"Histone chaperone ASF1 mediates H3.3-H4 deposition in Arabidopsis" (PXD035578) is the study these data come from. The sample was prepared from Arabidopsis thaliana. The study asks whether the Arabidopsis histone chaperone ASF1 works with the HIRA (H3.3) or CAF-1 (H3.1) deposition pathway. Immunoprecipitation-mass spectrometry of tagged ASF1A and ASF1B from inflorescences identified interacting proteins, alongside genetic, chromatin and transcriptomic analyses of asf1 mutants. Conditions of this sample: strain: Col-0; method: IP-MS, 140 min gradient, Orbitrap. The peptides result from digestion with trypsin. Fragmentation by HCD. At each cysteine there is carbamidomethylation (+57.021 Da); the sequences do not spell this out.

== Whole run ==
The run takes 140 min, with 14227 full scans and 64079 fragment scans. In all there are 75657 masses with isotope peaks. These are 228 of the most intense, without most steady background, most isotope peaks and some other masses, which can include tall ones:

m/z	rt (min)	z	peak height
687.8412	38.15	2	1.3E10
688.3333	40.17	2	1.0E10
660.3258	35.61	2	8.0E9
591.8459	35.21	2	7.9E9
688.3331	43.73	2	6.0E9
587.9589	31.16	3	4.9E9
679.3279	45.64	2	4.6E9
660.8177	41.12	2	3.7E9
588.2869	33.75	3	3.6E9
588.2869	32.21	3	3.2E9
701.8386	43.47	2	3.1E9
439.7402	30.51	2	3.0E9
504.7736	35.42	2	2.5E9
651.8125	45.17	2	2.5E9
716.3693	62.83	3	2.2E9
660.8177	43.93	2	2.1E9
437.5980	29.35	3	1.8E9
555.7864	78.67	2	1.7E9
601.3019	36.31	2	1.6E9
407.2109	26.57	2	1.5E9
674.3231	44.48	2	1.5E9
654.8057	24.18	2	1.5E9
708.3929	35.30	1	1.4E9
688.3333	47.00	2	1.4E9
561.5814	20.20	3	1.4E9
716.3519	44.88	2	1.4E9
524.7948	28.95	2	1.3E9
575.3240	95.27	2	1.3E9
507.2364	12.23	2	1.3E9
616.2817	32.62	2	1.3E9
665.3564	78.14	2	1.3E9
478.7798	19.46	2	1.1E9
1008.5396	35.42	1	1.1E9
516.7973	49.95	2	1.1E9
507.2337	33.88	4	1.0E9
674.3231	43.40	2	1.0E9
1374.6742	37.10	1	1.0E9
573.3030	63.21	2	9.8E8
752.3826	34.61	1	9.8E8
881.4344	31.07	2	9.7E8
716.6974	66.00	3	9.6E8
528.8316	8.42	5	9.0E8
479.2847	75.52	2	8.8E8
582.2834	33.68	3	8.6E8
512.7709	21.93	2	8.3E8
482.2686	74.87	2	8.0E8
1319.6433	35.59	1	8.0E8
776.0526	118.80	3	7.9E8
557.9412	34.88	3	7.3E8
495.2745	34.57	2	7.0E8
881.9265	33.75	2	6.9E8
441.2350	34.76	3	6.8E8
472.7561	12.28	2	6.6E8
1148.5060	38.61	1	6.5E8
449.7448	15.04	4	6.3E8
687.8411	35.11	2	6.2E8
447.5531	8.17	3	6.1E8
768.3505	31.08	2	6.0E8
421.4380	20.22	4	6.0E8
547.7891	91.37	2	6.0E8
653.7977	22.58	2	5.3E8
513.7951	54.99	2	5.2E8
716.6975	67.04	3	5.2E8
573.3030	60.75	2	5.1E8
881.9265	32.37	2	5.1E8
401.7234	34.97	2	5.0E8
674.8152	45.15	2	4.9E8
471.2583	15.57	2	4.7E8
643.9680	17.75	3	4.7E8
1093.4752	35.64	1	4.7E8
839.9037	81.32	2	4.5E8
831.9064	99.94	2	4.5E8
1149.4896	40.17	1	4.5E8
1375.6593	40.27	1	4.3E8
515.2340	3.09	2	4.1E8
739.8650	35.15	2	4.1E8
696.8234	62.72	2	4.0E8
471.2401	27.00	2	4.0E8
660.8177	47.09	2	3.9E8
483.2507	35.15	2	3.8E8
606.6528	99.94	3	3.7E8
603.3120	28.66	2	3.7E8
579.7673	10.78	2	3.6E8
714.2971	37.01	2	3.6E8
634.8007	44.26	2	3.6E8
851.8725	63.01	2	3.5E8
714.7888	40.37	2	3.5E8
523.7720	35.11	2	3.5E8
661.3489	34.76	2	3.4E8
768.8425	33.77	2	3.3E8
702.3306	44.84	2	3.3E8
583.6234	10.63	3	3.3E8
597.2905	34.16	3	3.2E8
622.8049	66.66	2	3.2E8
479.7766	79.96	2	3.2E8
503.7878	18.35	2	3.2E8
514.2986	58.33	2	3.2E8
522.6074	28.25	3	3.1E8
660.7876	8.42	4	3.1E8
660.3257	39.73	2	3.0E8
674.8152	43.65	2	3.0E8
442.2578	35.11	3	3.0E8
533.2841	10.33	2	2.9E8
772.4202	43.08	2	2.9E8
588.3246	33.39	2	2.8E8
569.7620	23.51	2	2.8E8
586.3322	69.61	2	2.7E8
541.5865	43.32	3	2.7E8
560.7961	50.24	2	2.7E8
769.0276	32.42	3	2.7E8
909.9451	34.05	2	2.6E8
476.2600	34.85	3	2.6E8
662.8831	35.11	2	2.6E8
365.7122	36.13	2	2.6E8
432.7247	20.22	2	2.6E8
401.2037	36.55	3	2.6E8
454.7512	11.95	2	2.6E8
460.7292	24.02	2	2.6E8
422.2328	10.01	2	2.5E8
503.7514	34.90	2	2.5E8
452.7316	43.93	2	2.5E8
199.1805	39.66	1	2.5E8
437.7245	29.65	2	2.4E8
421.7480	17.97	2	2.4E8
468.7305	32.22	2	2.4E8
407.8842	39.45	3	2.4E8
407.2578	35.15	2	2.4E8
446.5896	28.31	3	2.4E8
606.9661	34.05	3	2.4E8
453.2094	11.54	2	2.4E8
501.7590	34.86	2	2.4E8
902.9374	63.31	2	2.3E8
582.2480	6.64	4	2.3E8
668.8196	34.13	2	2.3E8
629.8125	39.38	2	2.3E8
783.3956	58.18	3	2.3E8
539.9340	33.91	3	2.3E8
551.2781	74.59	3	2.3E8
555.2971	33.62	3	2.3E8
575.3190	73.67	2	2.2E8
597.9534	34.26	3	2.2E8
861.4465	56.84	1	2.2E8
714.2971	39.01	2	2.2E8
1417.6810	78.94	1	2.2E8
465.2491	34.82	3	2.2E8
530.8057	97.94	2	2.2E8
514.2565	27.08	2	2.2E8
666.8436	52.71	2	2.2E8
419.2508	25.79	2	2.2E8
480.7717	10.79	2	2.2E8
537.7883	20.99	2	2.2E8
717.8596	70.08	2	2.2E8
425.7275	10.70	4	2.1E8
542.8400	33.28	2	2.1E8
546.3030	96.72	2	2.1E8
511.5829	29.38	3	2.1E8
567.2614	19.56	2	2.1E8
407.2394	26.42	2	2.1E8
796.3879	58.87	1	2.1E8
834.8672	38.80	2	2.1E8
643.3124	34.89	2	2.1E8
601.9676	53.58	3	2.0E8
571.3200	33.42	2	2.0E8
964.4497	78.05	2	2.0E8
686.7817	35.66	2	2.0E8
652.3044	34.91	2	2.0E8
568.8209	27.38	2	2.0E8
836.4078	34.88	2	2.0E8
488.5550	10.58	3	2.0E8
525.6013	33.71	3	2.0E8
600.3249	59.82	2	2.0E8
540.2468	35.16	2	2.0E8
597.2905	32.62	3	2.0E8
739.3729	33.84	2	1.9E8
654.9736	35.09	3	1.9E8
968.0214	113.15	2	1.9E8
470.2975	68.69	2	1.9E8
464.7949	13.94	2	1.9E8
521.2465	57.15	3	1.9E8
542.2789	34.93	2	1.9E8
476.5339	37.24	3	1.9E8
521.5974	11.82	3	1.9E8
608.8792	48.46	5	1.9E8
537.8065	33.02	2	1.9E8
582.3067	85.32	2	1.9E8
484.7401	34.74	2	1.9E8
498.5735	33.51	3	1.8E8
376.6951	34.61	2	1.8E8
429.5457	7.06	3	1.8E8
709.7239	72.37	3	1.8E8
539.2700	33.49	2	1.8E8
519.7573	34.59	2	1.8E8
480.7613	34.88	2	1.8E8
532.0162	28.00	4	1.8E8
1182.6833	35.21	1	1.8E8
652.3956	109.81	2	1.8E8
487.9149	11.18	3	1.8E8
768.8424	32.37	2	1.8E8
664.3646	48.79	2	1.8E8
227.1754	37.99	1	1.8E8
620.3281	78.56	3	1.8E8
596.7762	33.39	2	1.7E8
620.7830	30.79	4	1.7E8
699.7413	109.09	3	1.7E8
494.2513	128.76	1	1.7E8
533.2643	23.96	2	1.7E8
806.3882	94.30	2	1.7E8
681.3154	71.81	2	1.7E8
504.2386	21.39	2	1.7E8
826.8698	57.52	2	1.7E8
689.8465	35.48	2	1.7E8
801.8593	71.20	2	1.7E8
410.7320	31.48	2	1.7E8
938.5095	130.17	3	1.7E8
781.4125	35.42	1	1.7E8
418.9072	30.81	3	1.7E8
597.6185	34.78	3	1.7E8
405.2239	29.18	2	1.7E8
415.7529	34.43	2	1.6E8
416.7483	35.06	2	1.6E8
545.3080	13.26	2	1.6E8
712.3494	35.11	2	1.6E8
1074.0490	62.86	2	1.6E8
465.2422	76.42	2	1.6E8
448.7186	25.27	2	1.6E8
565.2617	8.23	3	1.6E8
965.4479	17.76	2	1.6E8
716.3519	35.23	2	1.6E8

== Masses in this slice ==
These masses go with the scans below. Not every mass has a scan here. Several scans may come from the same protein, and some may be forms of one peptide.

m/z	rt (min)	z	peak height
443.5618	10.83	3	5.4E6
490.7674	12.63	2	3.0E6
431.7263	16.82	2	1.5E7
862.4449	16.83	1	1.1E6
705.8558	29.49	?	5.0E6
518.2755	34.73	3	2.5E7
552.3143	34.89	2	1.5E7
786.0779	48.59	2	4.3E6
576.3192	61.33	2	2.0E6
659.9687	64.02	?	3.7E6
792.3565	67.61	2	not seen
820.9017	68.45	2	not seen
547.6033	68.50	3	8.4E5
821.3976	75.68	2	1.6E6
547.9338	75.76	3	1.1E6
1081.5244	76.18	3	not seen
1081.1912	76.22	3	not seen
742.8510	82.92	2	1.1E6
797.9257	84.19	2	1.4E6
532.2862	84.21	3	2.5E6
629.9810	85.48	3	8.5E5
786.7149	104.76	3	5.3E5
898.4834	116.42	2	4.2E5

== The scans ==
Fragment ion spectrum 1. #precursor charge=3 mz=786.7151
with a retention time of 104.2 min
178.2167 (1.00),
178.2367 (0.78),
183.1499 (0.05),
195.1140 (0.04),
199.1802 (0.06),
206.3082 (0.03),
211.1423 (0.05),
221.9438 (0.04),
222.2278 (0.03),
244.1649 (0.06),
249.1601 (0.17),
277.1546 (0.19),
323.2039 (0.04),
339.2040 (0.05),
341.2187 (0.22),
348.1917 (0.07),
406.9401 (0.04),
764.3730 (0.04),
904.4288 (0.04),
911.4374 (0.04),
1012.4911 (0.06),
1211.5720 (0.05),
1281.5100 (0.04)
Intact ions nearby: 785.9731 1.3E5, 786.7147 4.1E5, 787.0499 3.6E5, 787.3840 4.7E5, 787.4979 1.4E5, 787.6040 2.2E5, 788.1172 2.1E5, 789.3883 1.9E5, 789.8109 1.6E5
Top hit: no reliable match

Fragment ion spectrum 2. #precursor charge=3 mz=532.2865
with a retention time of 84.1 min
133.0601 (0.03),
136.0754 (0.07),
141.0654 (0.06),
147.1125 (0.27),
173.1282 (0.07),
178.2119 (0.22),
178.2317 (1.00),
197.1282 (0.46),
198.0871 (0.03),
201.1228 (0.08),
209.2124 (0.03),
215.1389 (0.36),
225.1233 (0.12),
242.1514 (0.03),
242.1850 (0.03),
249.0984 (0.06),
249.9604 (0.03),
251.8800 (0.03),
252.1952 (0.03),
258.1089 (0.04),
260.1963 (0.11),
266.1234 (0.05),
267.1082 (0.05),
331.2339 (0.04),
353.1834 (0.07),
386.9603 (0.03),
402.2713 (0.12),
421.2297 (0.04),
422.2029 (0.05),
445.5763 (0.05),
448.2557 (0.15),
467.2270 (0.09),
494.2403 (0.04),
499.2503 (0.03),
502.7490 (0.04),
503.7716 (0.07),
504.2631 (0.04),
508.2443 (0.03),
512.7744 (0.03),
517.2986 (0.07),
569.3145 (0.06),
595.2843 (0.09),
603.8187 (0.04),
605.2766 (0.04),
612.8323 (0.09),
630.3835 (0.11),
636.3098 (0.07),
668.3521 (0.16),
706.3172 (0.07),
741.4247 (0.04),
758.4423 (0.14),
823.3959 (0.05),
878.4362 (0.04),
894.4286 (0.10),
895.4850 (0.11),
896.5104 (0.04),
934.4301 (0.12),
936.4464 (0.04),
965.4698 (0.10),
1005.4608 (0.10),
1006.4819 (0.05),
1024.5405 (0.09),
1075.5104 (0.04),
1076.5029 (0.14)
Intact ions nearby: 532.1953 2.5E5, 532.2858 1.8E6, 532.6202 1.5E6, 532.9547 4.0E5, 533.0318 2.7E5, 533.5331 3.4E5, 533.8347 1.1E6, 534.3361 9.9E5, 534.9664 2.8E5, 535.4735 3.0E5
Top hit: ELQSLEHQLDAAIK
Certainty: firm, 99%
Lower-ranked matches: none
Protein: Agamous-like MADS-box protein AGL8 (AGL8, Q38876)
Assignments:
147.11	y1
215.14	a2
225.12	b2-18
242.19	y2-18
258.11	DAA internal
260.20	y2
331.23	y3
353.18	b3-18
402.27	y4
448.26	y8^2+
467.23	SLEH internal
503.77	y9-18^2+
504.26	y9-17^2+
512.77	y9^2+
517.30	y5
569.31	y10^2+
612.83	y11^2+
630.38	y6
668.35	y12-17^2+
758.44	y7
965.47	b8
1024.54	y9

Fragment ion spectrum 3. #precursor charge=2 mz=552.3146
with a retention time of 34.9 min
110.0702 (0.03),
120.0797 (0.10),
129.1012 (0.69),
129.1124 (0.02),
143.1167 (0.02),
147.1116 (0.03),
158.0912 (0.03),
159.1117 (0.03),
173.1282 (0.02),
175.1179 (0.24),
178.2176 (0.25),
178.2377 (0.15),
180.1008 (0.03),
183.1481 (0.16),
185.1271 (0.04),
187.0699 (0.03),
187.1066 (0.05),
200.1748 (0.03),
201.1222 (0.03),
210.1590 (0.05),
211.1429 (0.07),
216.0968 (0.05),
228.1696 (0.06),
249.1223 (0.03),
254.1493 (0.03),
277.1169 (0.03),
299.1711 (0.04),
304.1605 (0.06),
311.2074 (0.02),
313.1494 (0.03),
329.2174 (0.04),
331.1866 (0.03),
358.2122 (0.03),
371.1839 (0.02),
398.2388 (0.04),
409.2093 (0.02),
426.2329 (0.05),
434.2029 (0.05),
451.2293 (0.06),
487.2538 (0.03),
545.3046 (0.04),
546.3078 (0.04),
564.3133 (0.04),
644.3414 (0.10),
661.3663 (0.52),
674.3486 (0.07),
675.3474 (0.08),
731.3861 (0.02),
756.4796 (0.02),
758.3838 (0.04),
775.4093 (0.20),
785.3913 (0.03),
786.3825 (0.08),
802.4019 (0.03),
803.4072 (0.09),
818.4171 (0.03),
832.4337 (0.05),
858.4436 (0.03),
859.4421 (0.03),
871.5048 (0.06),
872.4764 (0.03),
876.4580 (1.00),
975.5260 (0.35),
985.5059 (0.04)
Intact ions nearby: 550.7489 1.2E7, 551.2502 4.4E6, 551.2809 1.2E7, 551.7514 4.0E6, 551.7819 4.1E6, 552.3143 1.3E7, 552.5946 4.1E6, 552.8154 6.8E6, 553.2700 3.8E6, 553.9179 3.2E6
Top hit: KVTNPLFER
Certainty: firm, 99%
Lower-ranked matches: none
Protein: Large ribosomal subunit protein eL8y (RPL7AB, Q9LZH9)
Assignments:
120.08	imm. F
129.11	imm. R
158.09	y1-17
173.13	VT-28 internal
175.12	y1
200.17	a2
201.12	VT internal
210.16	b2-18
211.14	b2-17
216.10	TN internal
228.17	b2
249.12	FE-28 internal
277.12	FE internal
304.16	y2
311.21	b3-18
313.15	TNP internal
329.22	b3
331.19	y5^2+
358.21	PLF internal
426.23	b4-17
434.20	y3-17
451.23	y3
487.25	PLFE internal
546.31	y4-18
564.31	y4
644.34	y5-17
661.37	y5
758.38	y6-17
775.41	y6
858.44	y7-18
859.44	y7-18 M+1
876.46	y7
975.53	y8

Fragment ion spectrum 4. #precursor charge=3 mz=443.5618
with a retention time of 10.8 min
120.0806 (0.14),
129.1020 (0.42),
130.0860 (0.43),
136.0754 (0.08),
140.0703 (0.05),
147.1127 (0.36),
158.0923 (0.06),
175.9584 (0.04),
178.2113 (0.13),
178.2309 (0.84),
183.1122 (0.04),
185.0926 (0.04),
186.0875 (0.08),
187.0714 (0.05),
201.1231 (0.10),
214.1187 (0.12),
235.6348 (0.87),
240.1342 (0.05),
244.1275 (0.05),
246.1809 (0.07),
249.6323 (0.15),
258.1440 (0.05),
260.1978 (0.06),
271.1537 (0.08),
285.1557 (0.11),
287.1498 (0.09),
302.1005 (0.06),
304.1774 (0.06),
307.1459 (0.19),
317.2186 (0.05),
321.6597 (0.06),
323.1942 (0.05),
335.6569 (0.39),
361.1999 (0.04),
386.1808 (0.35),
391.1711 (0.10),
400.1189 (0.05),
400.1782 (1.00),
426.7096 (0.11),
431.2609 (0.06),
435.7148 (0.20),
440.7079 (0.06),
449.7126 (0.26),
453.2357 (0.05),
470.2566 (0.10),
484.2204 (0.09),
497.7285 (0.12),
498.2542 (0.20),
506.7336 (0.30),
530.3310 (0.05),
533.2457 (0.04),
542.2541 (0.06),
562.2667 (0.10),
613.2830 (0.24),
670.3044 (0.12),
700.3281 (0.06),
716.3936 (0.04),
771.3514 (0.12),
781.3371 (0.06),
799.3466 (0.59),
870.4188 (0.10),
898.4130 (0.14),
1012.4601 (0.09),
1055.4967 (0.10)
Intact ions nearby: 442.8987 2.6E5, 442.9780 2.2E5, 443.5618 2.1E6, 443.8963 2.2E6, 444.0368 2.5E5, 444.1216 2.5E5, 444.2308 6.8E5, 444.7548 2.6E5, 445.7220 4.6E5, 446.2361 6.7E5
Top hit: FRGHDGEVNAVK
Certainty: firm, 99%
Lower-ranked matches: none
Protein: WD repeat domain-containing protein 83 (At5g64730, A0A654GE44)
Assignments:
120.08	imm. F
129.10	y1-18
130.09	y1-17
147.11	y1
158.09	NA-28 internal
186.09	NA internal
187.07	GE internal
214.12	VN internal
246.18	y2
249.63	b4^2+
285.16	VNA internal
287.15	b2-17
302.10	DGE internal
304.18	b2
307.15	b5^2+
317.22	y3
335.66	b6^2+
361.20	b3
391.17	b7-18^2+
400.18	b7^2+
431.26	y4
440.71	b8-18^2+
449.71	b8^2+
497.73	b9-18^2+
498.25	b4
506.73	b9^2+
530.33	y5
533.25	b10-18^2+
542.25	b10^2+
613.28	b5
670.30	b6
716.39	y7
771.35	a7
781.34	b7-18
799.35	b7
870.42	a8
898.41	b8
1012.46	b9

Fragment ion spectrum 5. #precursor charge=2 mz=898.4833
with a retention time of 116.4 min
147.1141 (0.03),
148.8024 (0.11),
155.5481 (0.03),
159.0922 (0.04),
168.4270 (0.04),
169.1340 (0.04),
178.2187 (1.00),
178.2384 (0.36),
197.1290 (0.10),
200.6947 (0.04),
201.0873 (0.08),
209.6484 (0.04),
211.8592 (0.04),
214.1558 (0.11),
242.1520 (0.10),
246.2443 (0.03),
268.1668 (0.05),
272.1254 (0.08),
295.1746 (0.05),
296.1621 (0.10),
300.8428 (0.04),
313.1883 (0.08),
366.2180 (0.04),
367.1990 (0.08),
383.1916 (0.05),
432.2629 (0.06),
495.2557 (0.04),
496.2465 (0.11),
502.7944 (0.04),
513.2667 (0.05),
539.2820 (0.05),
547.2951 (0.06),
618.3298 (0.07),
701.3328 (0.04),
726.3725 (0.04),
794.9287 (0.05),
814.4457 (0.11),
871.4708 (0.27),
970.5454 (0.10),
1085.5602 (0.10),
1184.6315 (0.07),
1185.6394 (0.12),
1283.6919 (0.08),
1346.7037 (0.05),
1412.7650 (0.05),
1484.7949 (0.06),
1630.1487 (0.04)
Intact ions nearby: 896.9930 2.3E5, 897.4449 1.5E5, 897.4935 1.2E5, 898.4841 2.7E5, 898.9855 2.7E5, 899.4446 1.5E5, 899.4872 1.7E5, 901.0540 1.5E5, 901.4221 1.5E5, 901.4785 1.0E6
Top hit: QLAAEVVDVGPVADWVK
Certainty: firm, 99%
Lower-ranked matches: none
Protein: AT-rich interactive domain-containing protein 6 (ARID6, C0SUW7)
Assignments:
147.11	y1
159.09	imm. W
169.13	PV-28 internal
197.13	PV internal
201.09	AE internal
214.16	a2
242.15	b2
268.17	PVA internal
272.13	AAE internal
295.17	b3-18
296.16	b3-17
313.19	b3
366.22	b4-18
367.20	b4-17
383.19	PVAD internal
432.26	y3
495.26	b5-18
496.25	b5-17
513.27	b5
547.30	y4
618.33	y5
814.45	y7
871.47	y8
970.55	y9
1085.56	y10
1184.63	y11
1283.69	y12
1346.70	b14-18
1412.77	y13

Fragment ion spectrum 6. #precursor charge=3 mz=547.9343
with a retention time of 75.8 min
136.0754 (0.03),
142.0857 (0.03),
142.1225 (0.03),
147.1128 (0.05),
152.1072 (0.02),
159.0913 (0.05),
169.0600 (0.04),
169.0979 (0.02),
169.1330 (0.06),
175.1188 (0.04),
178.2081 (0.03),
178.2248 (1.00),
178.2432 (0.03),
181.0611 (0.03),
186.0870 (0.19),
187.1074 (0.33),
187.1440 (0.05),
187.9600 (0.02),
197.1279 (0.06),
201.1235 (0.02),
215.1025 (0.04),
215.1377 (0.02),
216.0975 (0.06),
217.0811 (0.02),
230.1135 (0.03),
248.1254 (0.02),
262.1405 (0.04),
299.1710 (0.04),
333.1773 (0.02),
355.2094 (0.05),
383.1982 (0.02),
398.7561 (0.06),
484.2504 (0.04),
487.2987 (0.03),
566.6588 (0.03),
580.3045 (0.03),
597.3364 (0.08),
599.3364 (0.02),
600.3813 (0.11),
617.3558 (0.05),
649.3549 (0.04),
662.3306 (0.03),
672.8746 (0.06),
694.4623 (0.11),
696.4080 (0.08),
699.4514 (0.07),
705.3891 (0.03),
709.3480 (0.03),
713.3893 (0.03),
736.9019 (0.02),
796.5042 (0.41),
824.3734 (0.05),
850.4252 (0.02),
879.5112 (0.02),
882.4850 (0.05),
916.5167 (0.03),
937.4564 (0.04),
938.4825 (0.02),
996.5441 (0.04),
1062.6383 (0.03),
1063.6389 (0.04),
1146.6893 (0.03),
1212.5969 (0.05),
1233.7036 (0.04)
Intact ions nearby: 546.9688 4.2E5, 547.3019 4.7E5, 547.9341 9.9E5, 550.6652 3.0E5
Top hit: DVSQSENWVLEHAK
Certainty: firm, 99%
Lower-ranked matches: none
Protein: Agamous-like MADS-box protein AGL8 (AGL8, Q38876)
Assignments:
147.11	y1
159.09	imm. W
187.11	a2
201.12	y2-17
215.10	b2
299.17	y5^2+
355.21	y3
484.25	y4
580.30	y5-17
597.34	y5
696.41	y6
882.49	y7
1212.60	y10

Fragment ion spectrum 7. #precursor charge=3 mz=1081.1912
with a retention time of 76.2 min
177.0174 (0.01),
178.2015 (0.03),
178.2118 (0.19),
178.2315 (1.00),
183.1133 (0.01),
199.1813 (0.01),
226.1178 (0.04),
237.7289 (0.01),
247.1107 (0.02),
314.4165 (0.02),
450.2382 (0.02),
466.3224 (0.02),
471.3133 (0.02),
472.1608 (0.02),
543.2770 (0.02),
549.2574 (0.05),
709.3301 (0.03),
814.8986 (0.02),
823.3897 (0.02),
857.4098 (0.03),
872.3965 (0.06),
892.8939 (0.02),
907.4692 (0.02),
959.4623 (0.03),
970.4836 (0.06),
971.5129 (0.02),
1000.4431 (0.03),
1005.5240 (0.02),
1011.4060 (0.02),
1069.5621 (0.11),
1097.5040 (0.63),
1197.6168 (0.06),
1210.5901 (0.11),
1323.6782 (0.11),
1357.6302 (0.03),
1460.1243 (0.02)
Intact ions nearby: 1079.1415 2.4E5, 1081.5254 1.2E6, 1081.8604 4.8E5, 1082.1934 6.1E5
Top hit: KTGQQEGQLVQCSNSSSVLLPQYCVTSSR
Certainty: good, 90%
Lower-ranked matches: none
Protein: Agamous-like MADS-box protein AGL8 (AGL8, Q38876)
Assignments:
226.12	PQ internal
450.24	y4
549.26	y9^2+
709.33	y6
823.39	b15^2+
857.41	b8
872.40	y7
970.48	b9
1000.44	y8
1069.56	b10
1097.50	y9
1197.62	b11
1210.59	y10
1323.68	y11
1357.63	b12

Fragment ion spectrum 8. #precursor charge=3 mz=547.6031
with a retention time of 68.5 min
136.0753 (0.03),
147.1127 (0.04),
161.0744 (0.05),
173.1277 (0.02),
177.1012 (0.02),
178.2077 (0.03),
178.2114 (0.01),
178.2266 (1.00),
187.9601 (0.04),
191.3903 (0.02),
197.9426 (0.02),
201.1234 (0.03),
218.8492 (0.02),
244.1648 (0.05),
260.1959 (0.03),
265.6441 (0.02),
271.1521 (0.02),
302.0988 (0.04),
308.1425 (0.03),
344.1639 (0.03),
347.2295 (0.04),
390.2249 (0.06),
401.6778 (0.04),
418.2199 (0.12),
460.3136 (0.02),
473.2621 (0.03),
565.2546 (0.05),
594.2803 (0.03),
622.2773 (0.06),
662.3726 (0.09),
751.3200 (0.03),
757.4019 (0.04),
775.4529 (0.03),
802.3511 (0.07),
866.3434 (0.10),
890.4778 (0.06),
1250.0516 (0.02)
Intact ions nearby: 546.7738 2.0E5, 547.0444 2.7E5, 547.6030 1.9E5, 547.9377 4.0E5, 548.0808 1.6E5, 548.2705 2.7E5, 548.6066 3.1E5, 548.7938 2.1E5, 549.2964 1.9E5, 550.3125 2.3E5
Top hit: RNFM(ox)GEDLDSLSLK
Certainty: firm, 99%
Lower-ranked matches: none
Protein: Agamous-like MADS-box protein AGL8 (AGL8, Q38876)
Assignments:
147.11	y1
260.20	y2
271.15	b2
302.10	GED internal
347.23	y3
390.22	a3
418.22	b3
460.31	y4
565.25	b4
594.28	a5
622.28	b5
662.37	y6
751.32	b6
775.45	y7
802.35	b7-64
866.34	b7
890.48	y8

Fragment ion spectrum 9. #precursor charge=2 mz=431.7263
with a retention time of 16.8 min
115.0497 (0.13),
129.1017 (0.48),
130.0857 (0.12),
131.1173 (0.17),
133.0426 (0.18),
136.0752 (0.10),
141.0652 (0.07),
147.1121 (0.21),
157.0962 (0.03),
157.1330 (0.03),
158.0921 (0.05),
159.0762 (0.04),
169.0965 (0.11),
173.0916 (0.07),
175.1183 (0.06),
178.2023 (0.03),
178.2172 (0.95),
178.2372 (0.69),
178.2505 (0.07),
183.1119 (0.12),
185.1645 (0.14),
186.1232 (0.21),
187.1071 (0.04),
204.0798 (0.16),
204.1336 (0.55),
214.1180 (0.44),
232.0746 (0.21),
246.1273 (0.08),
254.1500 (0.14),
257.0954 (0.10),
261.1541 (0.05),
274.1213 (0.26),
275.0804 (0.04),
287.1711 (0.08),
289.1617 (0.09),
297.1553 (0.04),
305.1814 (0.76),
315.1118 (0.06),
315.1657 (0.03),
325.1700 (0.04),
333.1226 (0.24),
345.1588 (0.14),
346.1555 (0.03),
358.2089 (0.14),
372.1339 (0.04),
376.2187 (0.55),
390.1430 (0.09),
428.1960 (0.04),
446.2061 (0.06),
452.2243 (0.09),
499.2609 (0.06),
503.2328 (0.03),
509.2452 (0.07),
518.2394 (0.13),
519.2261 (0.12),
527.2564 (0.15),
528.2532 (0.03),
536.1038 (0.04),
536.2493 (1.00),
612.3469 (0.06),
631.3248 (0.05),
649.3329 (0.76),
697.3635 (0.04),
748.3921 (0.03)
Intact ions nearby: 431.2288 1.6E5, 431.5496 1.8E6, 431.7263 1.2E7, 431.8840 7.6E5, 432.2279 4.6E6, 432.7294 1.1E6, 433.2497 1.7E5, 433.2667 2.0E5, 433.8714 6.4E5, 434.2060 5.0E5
Top hit: NVLCTGAK
Certainty: good, 90%
Lower-ranked matches: none
Protein: Lipid phosphate phosphatase 2 (LPP2, Q9XI60)
Assignments:
129.10	y1-18
130.09	y1-17
133.04	imm. C(cam)
147.11	y1
186.12	a2
214.12	b2
325.17	y6^2+
358.21	y4-18
376.22	y4
390.14	CTGA internal
518.24	y5-18
519.23	y5-17
536.25	y5
631.32	y6-18
649.33	y6
Likely interfering peptide: RPESGLGSGYGGR, charge 3, m/z 431.55; its peaks: y1 175.12, y3 289.16, y4 452.22, y5 509.25, b5 527.26, b7 697.36

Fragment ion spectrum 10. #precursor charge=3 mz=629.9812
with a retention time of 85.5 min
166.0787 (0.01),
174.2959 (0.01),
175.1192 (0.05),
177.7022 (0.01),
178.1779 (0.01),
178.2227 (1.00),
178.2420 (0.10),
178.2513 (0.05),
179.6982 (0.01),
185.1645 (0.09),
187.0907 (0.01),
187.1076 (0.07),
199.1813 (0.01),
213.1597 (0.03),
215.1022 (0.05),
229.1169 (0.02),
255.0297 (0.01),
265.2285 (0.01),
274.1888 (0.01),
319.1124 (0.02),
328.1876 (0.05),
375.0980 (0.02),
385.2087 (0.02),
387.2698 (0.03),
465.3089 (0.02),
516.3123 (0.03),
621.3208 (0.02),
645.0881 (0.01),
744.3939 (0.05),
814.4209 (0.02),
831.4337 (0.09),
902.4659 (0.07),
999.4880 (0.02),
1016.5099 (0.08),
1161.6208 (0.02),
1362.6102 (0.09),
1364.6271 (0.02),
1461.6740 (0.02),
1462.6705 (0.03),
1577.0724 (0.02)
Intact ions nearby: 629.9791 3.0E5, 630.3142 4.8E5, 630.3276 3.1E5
Top hit: unidentified

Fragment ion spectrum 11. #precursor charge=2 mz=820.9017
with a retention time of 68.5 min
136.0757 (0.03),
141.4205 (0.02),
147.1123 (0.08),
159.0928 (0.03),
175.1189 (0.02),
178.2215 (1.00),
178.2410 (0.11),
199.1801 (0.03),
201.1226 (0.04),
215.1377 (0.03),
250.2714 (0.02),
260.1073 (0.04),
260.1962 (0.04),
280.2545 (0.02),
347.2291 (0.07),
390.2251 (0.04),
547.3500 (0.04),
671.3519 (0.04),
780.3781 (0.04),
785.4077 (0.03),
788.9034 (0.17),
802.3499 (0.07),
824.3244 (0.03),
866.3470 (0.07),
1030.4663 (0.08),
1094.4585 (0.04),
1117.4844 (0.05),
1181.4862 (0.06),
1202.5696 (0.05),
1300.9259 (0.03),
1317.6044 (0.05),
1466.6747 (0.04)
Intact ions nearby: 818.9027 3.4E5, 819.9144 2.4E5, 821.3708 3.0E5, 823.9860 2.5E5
Same neutral mass as scan 8, at another charge and at about the same time. Shared peaks include that scan's b7, y1, y2 and y3.
Top hit: RNFM(ox)GEDLDSLSLK
Certainty: good, 90%
Lower-ranked matches: none
Protein: Agamous-like MADS-box protein AGL8 (AGL8, Q38876)
Assignments:
147.11	y1
260.20	y2
347.23	y3
390.23	a3
547.35	y5
788.90	precursor-64^2+
802.35	b7-64
866.35	b7
1030.47	b9-64
1094.46	b9
1117.48	b10-64
1181.49	b10
1317.60	b12-64
1466.67	y13-18

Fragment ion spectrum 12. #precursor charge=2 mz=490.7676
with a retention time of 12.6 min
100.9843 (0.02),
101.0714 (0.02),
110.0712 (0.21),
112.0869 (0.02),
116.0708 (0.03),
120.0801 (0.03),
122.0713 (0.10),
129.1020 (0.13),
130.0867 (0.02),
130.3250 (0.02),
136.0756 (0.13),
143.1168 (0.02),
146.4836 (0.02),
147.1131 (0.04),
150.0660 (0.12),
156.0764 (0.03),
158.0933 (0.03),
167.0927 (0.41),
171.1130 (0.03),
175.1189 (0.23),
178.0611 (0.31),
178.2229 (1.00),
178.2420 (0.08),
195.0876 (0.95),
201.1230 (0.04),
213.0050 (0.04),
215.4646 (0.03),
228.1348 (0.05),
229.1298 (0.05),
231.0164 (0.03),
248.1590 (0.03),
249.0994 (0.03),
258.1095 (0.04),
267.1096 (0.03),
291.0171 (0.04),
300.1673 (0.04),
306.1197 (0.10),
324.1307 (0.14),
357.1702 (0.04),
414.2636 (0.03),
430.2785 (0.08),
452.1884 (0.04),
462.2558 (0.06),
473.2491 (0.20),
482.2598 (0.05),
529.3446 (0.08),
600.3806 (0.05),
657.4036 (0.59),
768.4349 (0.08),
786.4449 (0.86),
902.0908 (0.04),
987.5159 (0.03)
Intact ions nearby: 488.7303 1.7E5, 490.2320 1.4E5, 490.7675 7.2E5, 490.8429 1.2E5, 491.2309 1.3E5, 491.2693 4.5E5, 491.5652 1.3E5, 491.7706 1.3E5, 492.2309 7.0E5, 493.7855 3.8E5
Top hit: GHEGAVLAAR
Certainty: firm, 99%
Lower-ranked matches: none
Protein: WD repeat domain-containing protein 83 (At5g64730, A0A654GE44)
Assignments:
110.07	imm. H
112.09	imm. R-17
143.12	AV-28 internal
158.09	y1-17
167.09	a2
171.11	AV internal
175.12	y1
195.09	b2
228.13	GAV internal
229.13	y2-17
249.10	HE-18 internal
258.11	EGA internal
267.11	HE internal
300.17	y3-17
306.12	b3-18
324.13	b3
430.28	y4
452.19	b5
462.26	y9^2+
529.34	y5
600.38	y6
657.40	y7
768.43	y8-18
786.44	y8

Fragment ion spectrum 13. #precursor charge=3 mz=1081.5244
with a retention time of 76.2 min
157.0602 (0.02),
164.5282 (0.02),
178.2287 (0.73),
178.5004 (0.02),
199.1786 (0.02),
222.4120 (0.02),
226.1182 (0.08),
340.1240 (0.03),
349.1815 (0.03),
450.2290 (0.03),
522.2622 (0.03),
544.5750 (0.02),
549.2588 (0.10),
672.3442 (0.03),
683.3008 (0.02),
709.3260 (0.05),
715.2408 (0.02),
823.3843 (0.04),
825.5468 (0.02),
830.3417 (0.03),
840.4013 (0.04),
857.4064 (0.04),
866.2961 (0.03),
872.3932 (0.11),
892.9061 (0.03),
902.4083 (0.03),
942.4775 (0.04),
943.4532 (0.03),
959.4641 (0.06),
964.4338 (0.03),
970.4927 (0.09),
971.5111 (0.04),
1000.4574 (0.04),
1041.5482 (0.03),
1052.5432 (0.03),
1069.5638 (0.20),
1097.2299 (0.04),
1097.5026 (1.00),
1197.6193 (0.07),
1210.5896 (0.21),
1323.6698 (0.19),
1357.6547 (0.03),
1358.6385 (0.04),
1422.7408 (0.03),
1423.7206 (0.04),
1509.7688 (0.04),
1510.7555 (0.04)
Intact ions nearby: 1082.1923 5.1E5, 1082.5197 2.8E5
Top hit: KTGQQEGQLVQCSNSSSVLLPQYCVTSSR with an M+1 precursor
Certainty: firm, 99%
Lower-ranked matches: none
Protein: Agamous-like MADS-box protein AGL8 (AGL8, Q38876)
Assignments:
226.12	PQ internal
349.18	y3
450.23	y4
549.26	y9^2+
709.33	y6
823.38	b15^2+
857.41	b8
872.39	y7
970.49	b9
1000.46	y8
1052.54	b10-17
1069.56	b10
1097.50	y9
1197.62	b11
1210.59	y10
1323.67	y11
1357.65	b12
1422.74	y12
1509.77	y13

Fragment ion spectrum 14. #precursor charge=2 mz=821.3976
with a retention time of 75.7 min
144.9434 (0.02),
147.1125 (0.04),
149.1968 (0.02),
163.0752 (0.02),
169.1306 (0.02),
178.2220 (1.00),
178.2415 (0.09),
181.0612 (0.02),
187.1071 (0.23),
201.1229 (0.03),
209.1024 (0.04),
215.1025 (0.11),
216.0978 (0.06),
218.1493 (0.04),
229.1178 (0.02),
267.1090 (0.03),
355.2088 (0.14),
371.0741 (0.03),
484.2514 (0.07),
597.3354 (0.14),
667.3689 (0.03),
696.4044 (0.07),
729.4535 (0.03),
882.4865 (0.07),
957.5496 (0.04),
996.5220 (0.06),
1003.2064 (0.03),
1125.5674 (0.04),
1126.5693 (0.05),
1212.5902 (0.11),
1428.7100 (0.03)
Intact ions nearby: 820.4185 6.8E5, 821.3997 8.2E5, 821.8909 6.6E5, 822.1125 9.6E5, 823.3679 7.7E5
The same neutral mass as scan 6, in a different charge state and at about the same time. The peaks in common include scan 6's b2, y1, y3, y4, y5, y6, y7 and y10.
Top hit: DVSQSENWVLEHAK
Certainty: firm, 99%
Lower-ranked matches: none
Protein: Agamous-like MADS-box protein AGL8 (AGL8, Q38876)
Assignments:
147.11	y1
187.11	a2
201.12	y2-17
209.10	HA internal
215.10	b2
216.10	SQ internal
218.15	y2
267.11	EH internal
355.21	y3
484.25	y4
597.34	y5
696.40	y6
882.49	y7
996.52	y8
1125.57	y9
1126.57	y9 M+1
1212.59	y10

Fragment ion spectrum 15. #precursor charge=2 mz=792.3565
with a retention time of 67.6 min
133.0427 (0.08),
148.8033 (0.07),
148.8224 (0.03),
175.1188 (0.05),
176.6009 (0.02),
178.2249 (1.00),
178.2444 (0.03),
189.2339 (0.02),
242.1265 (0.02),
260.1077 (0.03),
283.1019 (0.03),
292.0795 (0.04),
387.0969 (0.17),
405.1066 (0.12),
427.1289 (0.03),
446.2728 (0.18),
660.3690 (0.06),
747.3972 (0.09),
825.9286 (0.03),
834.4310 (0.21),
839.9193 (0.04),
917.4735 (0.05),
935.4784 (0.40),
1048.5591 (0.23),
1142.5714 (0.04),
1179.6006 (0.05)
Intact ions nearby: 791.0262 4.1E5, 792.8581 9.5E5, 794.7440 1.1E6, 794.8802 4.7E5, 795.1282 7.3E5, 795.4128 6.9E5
Top hit: EDCMLTSSVDGTIR
Certainty: firm, 99%
Lower-ranked matches: none
Protein: WD repeat domain-containing protein 83 (At5g64730, A0A654GE44)
Assignments:
133.04	imm. C(cam)
175.12	y1
292.08	CM internal
387.10	b3-18
405.11	b3
446.27	y4
660.37	y6
747.40	y7
834.43	y8
917.47	y9-18
935.48	y9
1048.56	y10
1179.60	y11

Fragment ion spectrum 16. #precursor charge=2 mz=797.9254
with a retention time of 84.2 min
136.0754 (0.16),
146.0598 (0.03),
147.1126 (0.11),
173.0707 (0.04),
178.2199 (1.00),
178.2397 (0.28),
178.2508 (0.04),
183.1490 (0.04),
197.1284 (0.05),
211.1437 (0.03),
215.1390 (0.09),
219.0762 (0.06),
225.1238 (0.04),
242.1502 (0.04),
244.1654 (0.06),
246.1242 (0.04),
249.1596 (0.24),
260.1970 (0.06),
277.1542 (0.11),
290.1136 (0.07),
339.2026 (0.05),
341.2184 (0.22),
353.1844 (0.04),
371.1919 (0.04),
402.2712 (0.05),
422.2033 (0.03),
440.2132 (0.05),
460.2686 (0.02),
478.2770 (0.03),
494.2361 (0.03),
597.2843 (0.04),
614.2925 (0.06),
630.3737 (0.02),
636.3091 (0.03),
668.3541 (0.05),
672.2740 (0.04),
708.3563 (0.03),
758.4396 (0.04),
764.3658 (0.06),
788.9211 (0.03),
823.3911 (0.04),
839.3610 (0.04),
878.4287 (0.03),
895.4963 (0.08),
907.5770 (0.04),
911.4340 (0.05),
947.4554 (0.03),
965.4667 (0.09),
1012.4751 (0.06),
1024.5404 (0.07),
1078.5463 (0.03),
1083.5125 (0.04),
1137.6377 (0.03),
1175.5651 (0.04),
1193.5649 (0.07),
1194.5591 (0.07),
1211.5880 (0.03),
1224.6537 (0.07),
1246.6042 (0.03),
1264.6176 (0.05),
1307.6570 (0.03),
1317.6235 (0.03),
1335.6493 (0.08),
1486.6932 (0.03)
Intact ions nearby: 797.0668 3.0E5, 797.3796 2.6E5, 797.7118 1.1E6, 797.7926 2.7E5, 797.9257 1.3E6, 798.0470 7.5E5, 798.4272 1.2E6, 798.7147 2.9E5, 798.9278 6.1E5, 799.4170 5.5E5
Same neutral mass as scan 2, in a different charge state and at about the same time. Shared peaks include scan 2's b8, y1, y2, y4, y6, y7 and y9.
Top hit: ELQSLEHQLDAAIK
Certainty: firm, 99%
Lower-ranked matches: none
Protein: Agamous-like MADS-box protein AGL8 (AGL8, Q38876)
Assignments:
147.11	y1
215.14	a2
225.12	b2-18
260.20	y2
353.18	b3-18
371.19	b3
402.27	y4
440.21	b4-18
494.24	HQLD internal
597.28	b10^2+
630.37	y6
668.35	y12-17^2+
758.44	y7
788.92	precursor-18^2+
895.50	y8
947.46	b8-18
965.47	b8
1024.54	y9
1078.55	b9
1137.64	y10
1175.57	b10-18
1193.56	b10
1194.56	b10 M+1
1224.65	y11
1246.60	b11-18
1264.62	b11
1307.66	a12
1335.65	b12

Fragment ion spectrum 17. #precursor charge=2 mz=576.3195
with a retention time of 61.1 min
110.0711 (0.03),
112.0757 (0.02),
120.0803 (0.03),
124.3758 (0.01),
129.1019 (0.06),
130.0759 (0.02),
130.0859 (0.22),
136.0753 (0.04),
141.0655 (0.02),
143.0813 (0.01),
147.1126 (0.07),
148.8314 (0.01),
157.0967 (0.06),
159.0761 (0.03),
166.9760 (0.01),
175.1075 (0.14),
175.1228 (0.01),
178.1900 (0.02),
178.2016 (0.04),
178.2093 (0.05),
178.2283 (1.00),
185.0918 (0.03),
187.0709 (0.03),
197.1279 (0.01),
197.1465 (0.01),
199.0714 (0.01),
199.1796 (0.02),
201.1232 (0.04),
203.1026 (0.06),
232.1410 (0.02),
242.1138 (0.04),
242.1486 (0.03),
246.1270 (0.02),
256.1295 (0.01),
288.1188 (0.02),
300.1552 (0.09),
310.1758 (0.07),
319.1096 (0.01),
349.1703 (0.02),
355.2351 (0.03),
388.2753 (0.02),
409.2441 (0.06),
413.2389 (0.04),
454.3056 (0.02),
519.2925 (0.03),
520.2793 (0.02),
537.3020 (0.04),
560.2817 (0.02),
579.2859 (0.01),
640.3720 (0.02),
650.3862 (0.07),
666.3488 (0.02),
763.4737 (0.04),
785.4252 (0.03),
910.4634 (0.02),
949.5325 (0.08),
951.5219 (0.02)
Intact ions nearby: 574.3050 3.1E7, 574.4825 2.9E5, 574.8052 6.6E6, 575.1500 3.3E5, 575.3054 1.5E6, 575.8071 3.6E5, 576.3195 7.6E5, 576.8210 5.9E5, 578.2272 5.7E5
Top hit: TTGELLQVYK
Certainty: firm, 99%
Lower-ranked matches: none
Protein: WD repeat domain-containing protein 83 (At5g64730, A0A654GE44)
Assignments:
129.10	y1-18
130.09	y1-17
136.08	imm. Y
147.11	y1
175.11	a2
185.09	b2-18
203.10	b2
242.11	b3-18
288.12	TGE internal
300.16	GEL internal
310.18	y2
355.24	LLQ internal
409.24	y3
413.24	GELL internal
519.29	y4-18
520.28	y4-17
537.30	y4
650.39	y5
763.47	y6
949.53	y8

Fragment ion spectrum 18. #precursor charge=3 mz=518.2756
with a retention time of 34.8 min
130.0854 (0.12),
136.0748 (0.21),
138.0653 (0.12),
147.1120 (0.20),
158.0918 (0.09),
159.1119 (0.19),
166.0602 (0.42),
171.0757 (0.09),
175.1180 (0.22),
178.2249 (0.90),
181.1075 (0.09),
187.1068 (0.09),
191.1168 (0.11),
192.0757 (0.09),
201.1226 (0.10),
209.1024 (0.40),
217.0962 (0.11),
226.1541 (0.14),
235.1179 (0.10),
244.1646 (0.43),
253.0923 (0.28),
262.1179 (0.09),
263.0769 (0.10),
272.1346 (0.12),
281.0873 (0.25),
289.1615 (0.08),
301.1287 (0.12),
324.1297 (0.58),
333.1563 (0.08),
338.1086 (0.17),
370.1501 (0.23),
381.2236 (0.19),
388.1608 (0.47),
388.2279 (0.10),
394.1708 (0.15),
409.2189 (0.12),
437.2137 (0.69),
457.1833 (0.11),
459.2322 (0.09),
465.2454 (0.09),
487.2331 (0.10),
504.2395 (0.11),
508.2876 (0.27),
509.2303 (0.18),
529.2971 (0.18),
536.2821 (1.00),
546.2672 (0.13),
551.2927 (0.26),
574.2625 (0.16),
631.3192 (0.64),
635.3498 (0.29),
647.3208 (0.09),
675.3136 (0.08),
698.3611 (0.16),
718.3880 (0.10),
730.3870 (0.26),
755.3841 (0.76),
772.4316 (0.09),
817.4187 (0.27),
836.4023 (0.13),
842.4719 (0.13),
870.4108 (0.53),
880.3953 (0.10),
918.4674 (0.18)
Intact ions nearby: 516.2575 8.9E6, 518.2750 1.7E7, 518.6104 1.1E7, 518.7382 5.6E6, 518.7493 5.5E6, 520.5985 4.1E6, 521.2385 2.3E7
Top hit: AHDLVVTSVSYHPK
Certainty: firm, 99%
Lower-ranked matches: none
Protein: WD repeat domain-containing protein 83 (At5g64730, A0A654GE44)
Assignments:
130.09	y1-17
136.07	imm. Y
147.11	y1
159.11	SV-28 internal
181.11	a2
187.11	SV internal
191.12	y3^2+
201.12	VT internal
209.10	b2
226.15	y2-18
235.12	HP internal
244.16	y2
253.09	HD internal
301.13	YH internal
324.13	b3
370.15	SYH-18 internal
381.22	y3
388.16	SYH internal
409.22	a4
437.21	b4
465.25	HDLV internal
508.29	a5
536.28	b5
631.32	y5
635.35	b6
718.39	b7-18
730.39	y6
817.42	y7
918.47	y8

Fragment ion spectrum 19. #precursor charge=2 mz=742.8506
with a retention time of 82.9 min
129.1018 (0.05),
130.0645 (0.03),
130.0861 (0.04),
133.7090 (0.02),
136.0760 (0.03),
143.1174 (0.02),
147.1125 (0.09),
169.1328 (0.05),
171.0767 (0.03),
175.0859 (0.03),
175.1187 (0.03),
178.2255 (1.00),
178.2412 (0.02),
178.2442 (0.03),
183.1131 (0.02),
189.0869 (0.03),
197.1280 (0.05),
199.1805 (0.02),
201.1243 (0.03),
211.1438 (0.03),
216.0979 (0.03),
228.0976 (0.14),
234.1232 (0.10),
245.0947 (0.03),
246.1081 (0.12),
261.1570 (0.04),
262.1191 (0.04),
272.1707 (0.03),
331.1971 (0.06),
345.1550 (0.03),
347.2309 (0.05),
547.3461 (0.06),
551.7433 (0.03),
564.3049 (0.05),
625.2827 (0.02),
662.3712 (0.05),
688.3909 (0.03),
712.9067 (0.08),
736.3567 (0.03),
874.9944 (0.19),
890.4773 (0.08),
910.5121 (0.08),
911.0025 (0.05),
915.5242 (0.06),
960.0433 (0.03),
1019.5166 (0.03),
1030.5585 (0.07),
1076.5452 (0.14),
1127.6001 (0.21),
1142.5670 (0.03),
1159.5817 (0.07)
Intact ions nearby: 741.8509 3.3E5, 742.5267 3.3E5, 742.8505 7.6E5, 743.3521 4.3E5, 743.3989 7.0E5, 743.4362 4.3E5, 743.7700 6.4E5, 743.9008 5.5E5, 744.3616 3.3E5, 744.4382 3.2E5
Compared with scan 8, this peptide measures about 156.10 Da lighter. Shared peaks include scan 8's y1, y3, y6 and y8. Moved by the same mass: scan 8's b3 to 262.12 (b2 here).
Top hit: NFM(ox)GEDLDSLSLK
Certainty: firm, 99%
Lower-ranked matches: none
Protein: Agamous-like MADS-box protein AGL8 (AGL8, Q38876)
Assignments:
129.10	y1-18
130.09	y1-17
147.11	y1
234.12	a2
245.09	b2-17
262.12	b2
345.16	b3-64
347.23	y3
547.35	y5
662.37	y6
890.48	y8
1019.52	y9
1076.55	y10
1159.58	y11-64

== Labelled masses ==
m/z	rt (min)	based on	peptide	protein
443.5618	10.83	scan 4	FRGHDGEVNAVK	WD repeat domain-containing protein 83 (A0A654GE44)
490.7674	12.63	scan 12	GHEGAVLAAR	WD repeat domain-containing protein 83 (A0A654GE44)
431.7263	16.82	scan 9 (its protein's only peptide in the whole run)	NVLCTGAK	LPP2 (rests on one peptide)
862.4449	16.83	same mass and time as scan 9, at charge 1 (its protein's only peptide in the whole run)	NVLCTGAK	LPP2 (rests on one peptide)
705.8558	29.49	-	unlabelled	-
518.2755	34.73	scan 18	AHDLVVTSVSYHPK	WD repeat domain-containing protein 83 (A0A654GE44)
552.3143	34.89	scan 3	KVTNPLFER	RPL7AB
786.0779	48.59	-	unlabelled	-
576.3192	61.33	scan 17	TTGELLQVYK	WD repeat domain-containing protein 83 (A0A654GE44)
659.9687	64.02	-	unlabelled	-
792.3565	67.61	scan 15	EDCMLTSSVDGTIR	WD repeat domain-containing protein 83 (A0A654GE44)
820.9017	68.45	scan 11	RNFM(ox)GEDLDSLSLK	AGL8
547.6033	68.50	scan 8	RNFM(ox)GEDLDSLSLK	AGL8
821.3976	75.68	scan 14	DVSQSENWVLEHAK	AGL8
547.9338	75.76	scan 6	DVSQSENWVLEHAK	AGL8
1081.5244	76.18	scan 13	KTGQQEGQLVQCSNSSSVLLPQYCVTSSR with an M+1 precursor	AGL8
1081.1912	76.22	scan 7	KTGQQEGQLVQCSNSSSVLLPQYCVTSSR	AGL8
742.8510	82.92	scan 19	NFM(ox)GEDLDSLSLK	AGL8
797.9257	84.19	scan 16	ELQSLEHQLDAAIK	AGL8
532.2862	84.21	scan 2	ELQSLEHQLDAAIK	AGL8
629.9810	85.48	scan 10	unlabelled	-
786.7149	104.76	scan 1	unlabelled	-
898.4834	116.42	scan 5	QLAAEVVDVGPVADWVK	ARID6

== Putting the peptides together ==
- Scans 2, 6, 7, 8, 11, 13, 14, 16 and 19: 5 peptides of Agamous-like MADS-box protein AGL8 (AGL8, Q38876). These scans cover residues 84-97, 110-137 and 178-206 of its 242 residues.
- Scans 4, 12, 15, 17 and 18: 5 peptides of WD repeat domain-containing protein 83 (At5g64730, A0A654GE44). These scans cover residues 16-25, 98-109, 214-223 and 268-295 of its 299 residues.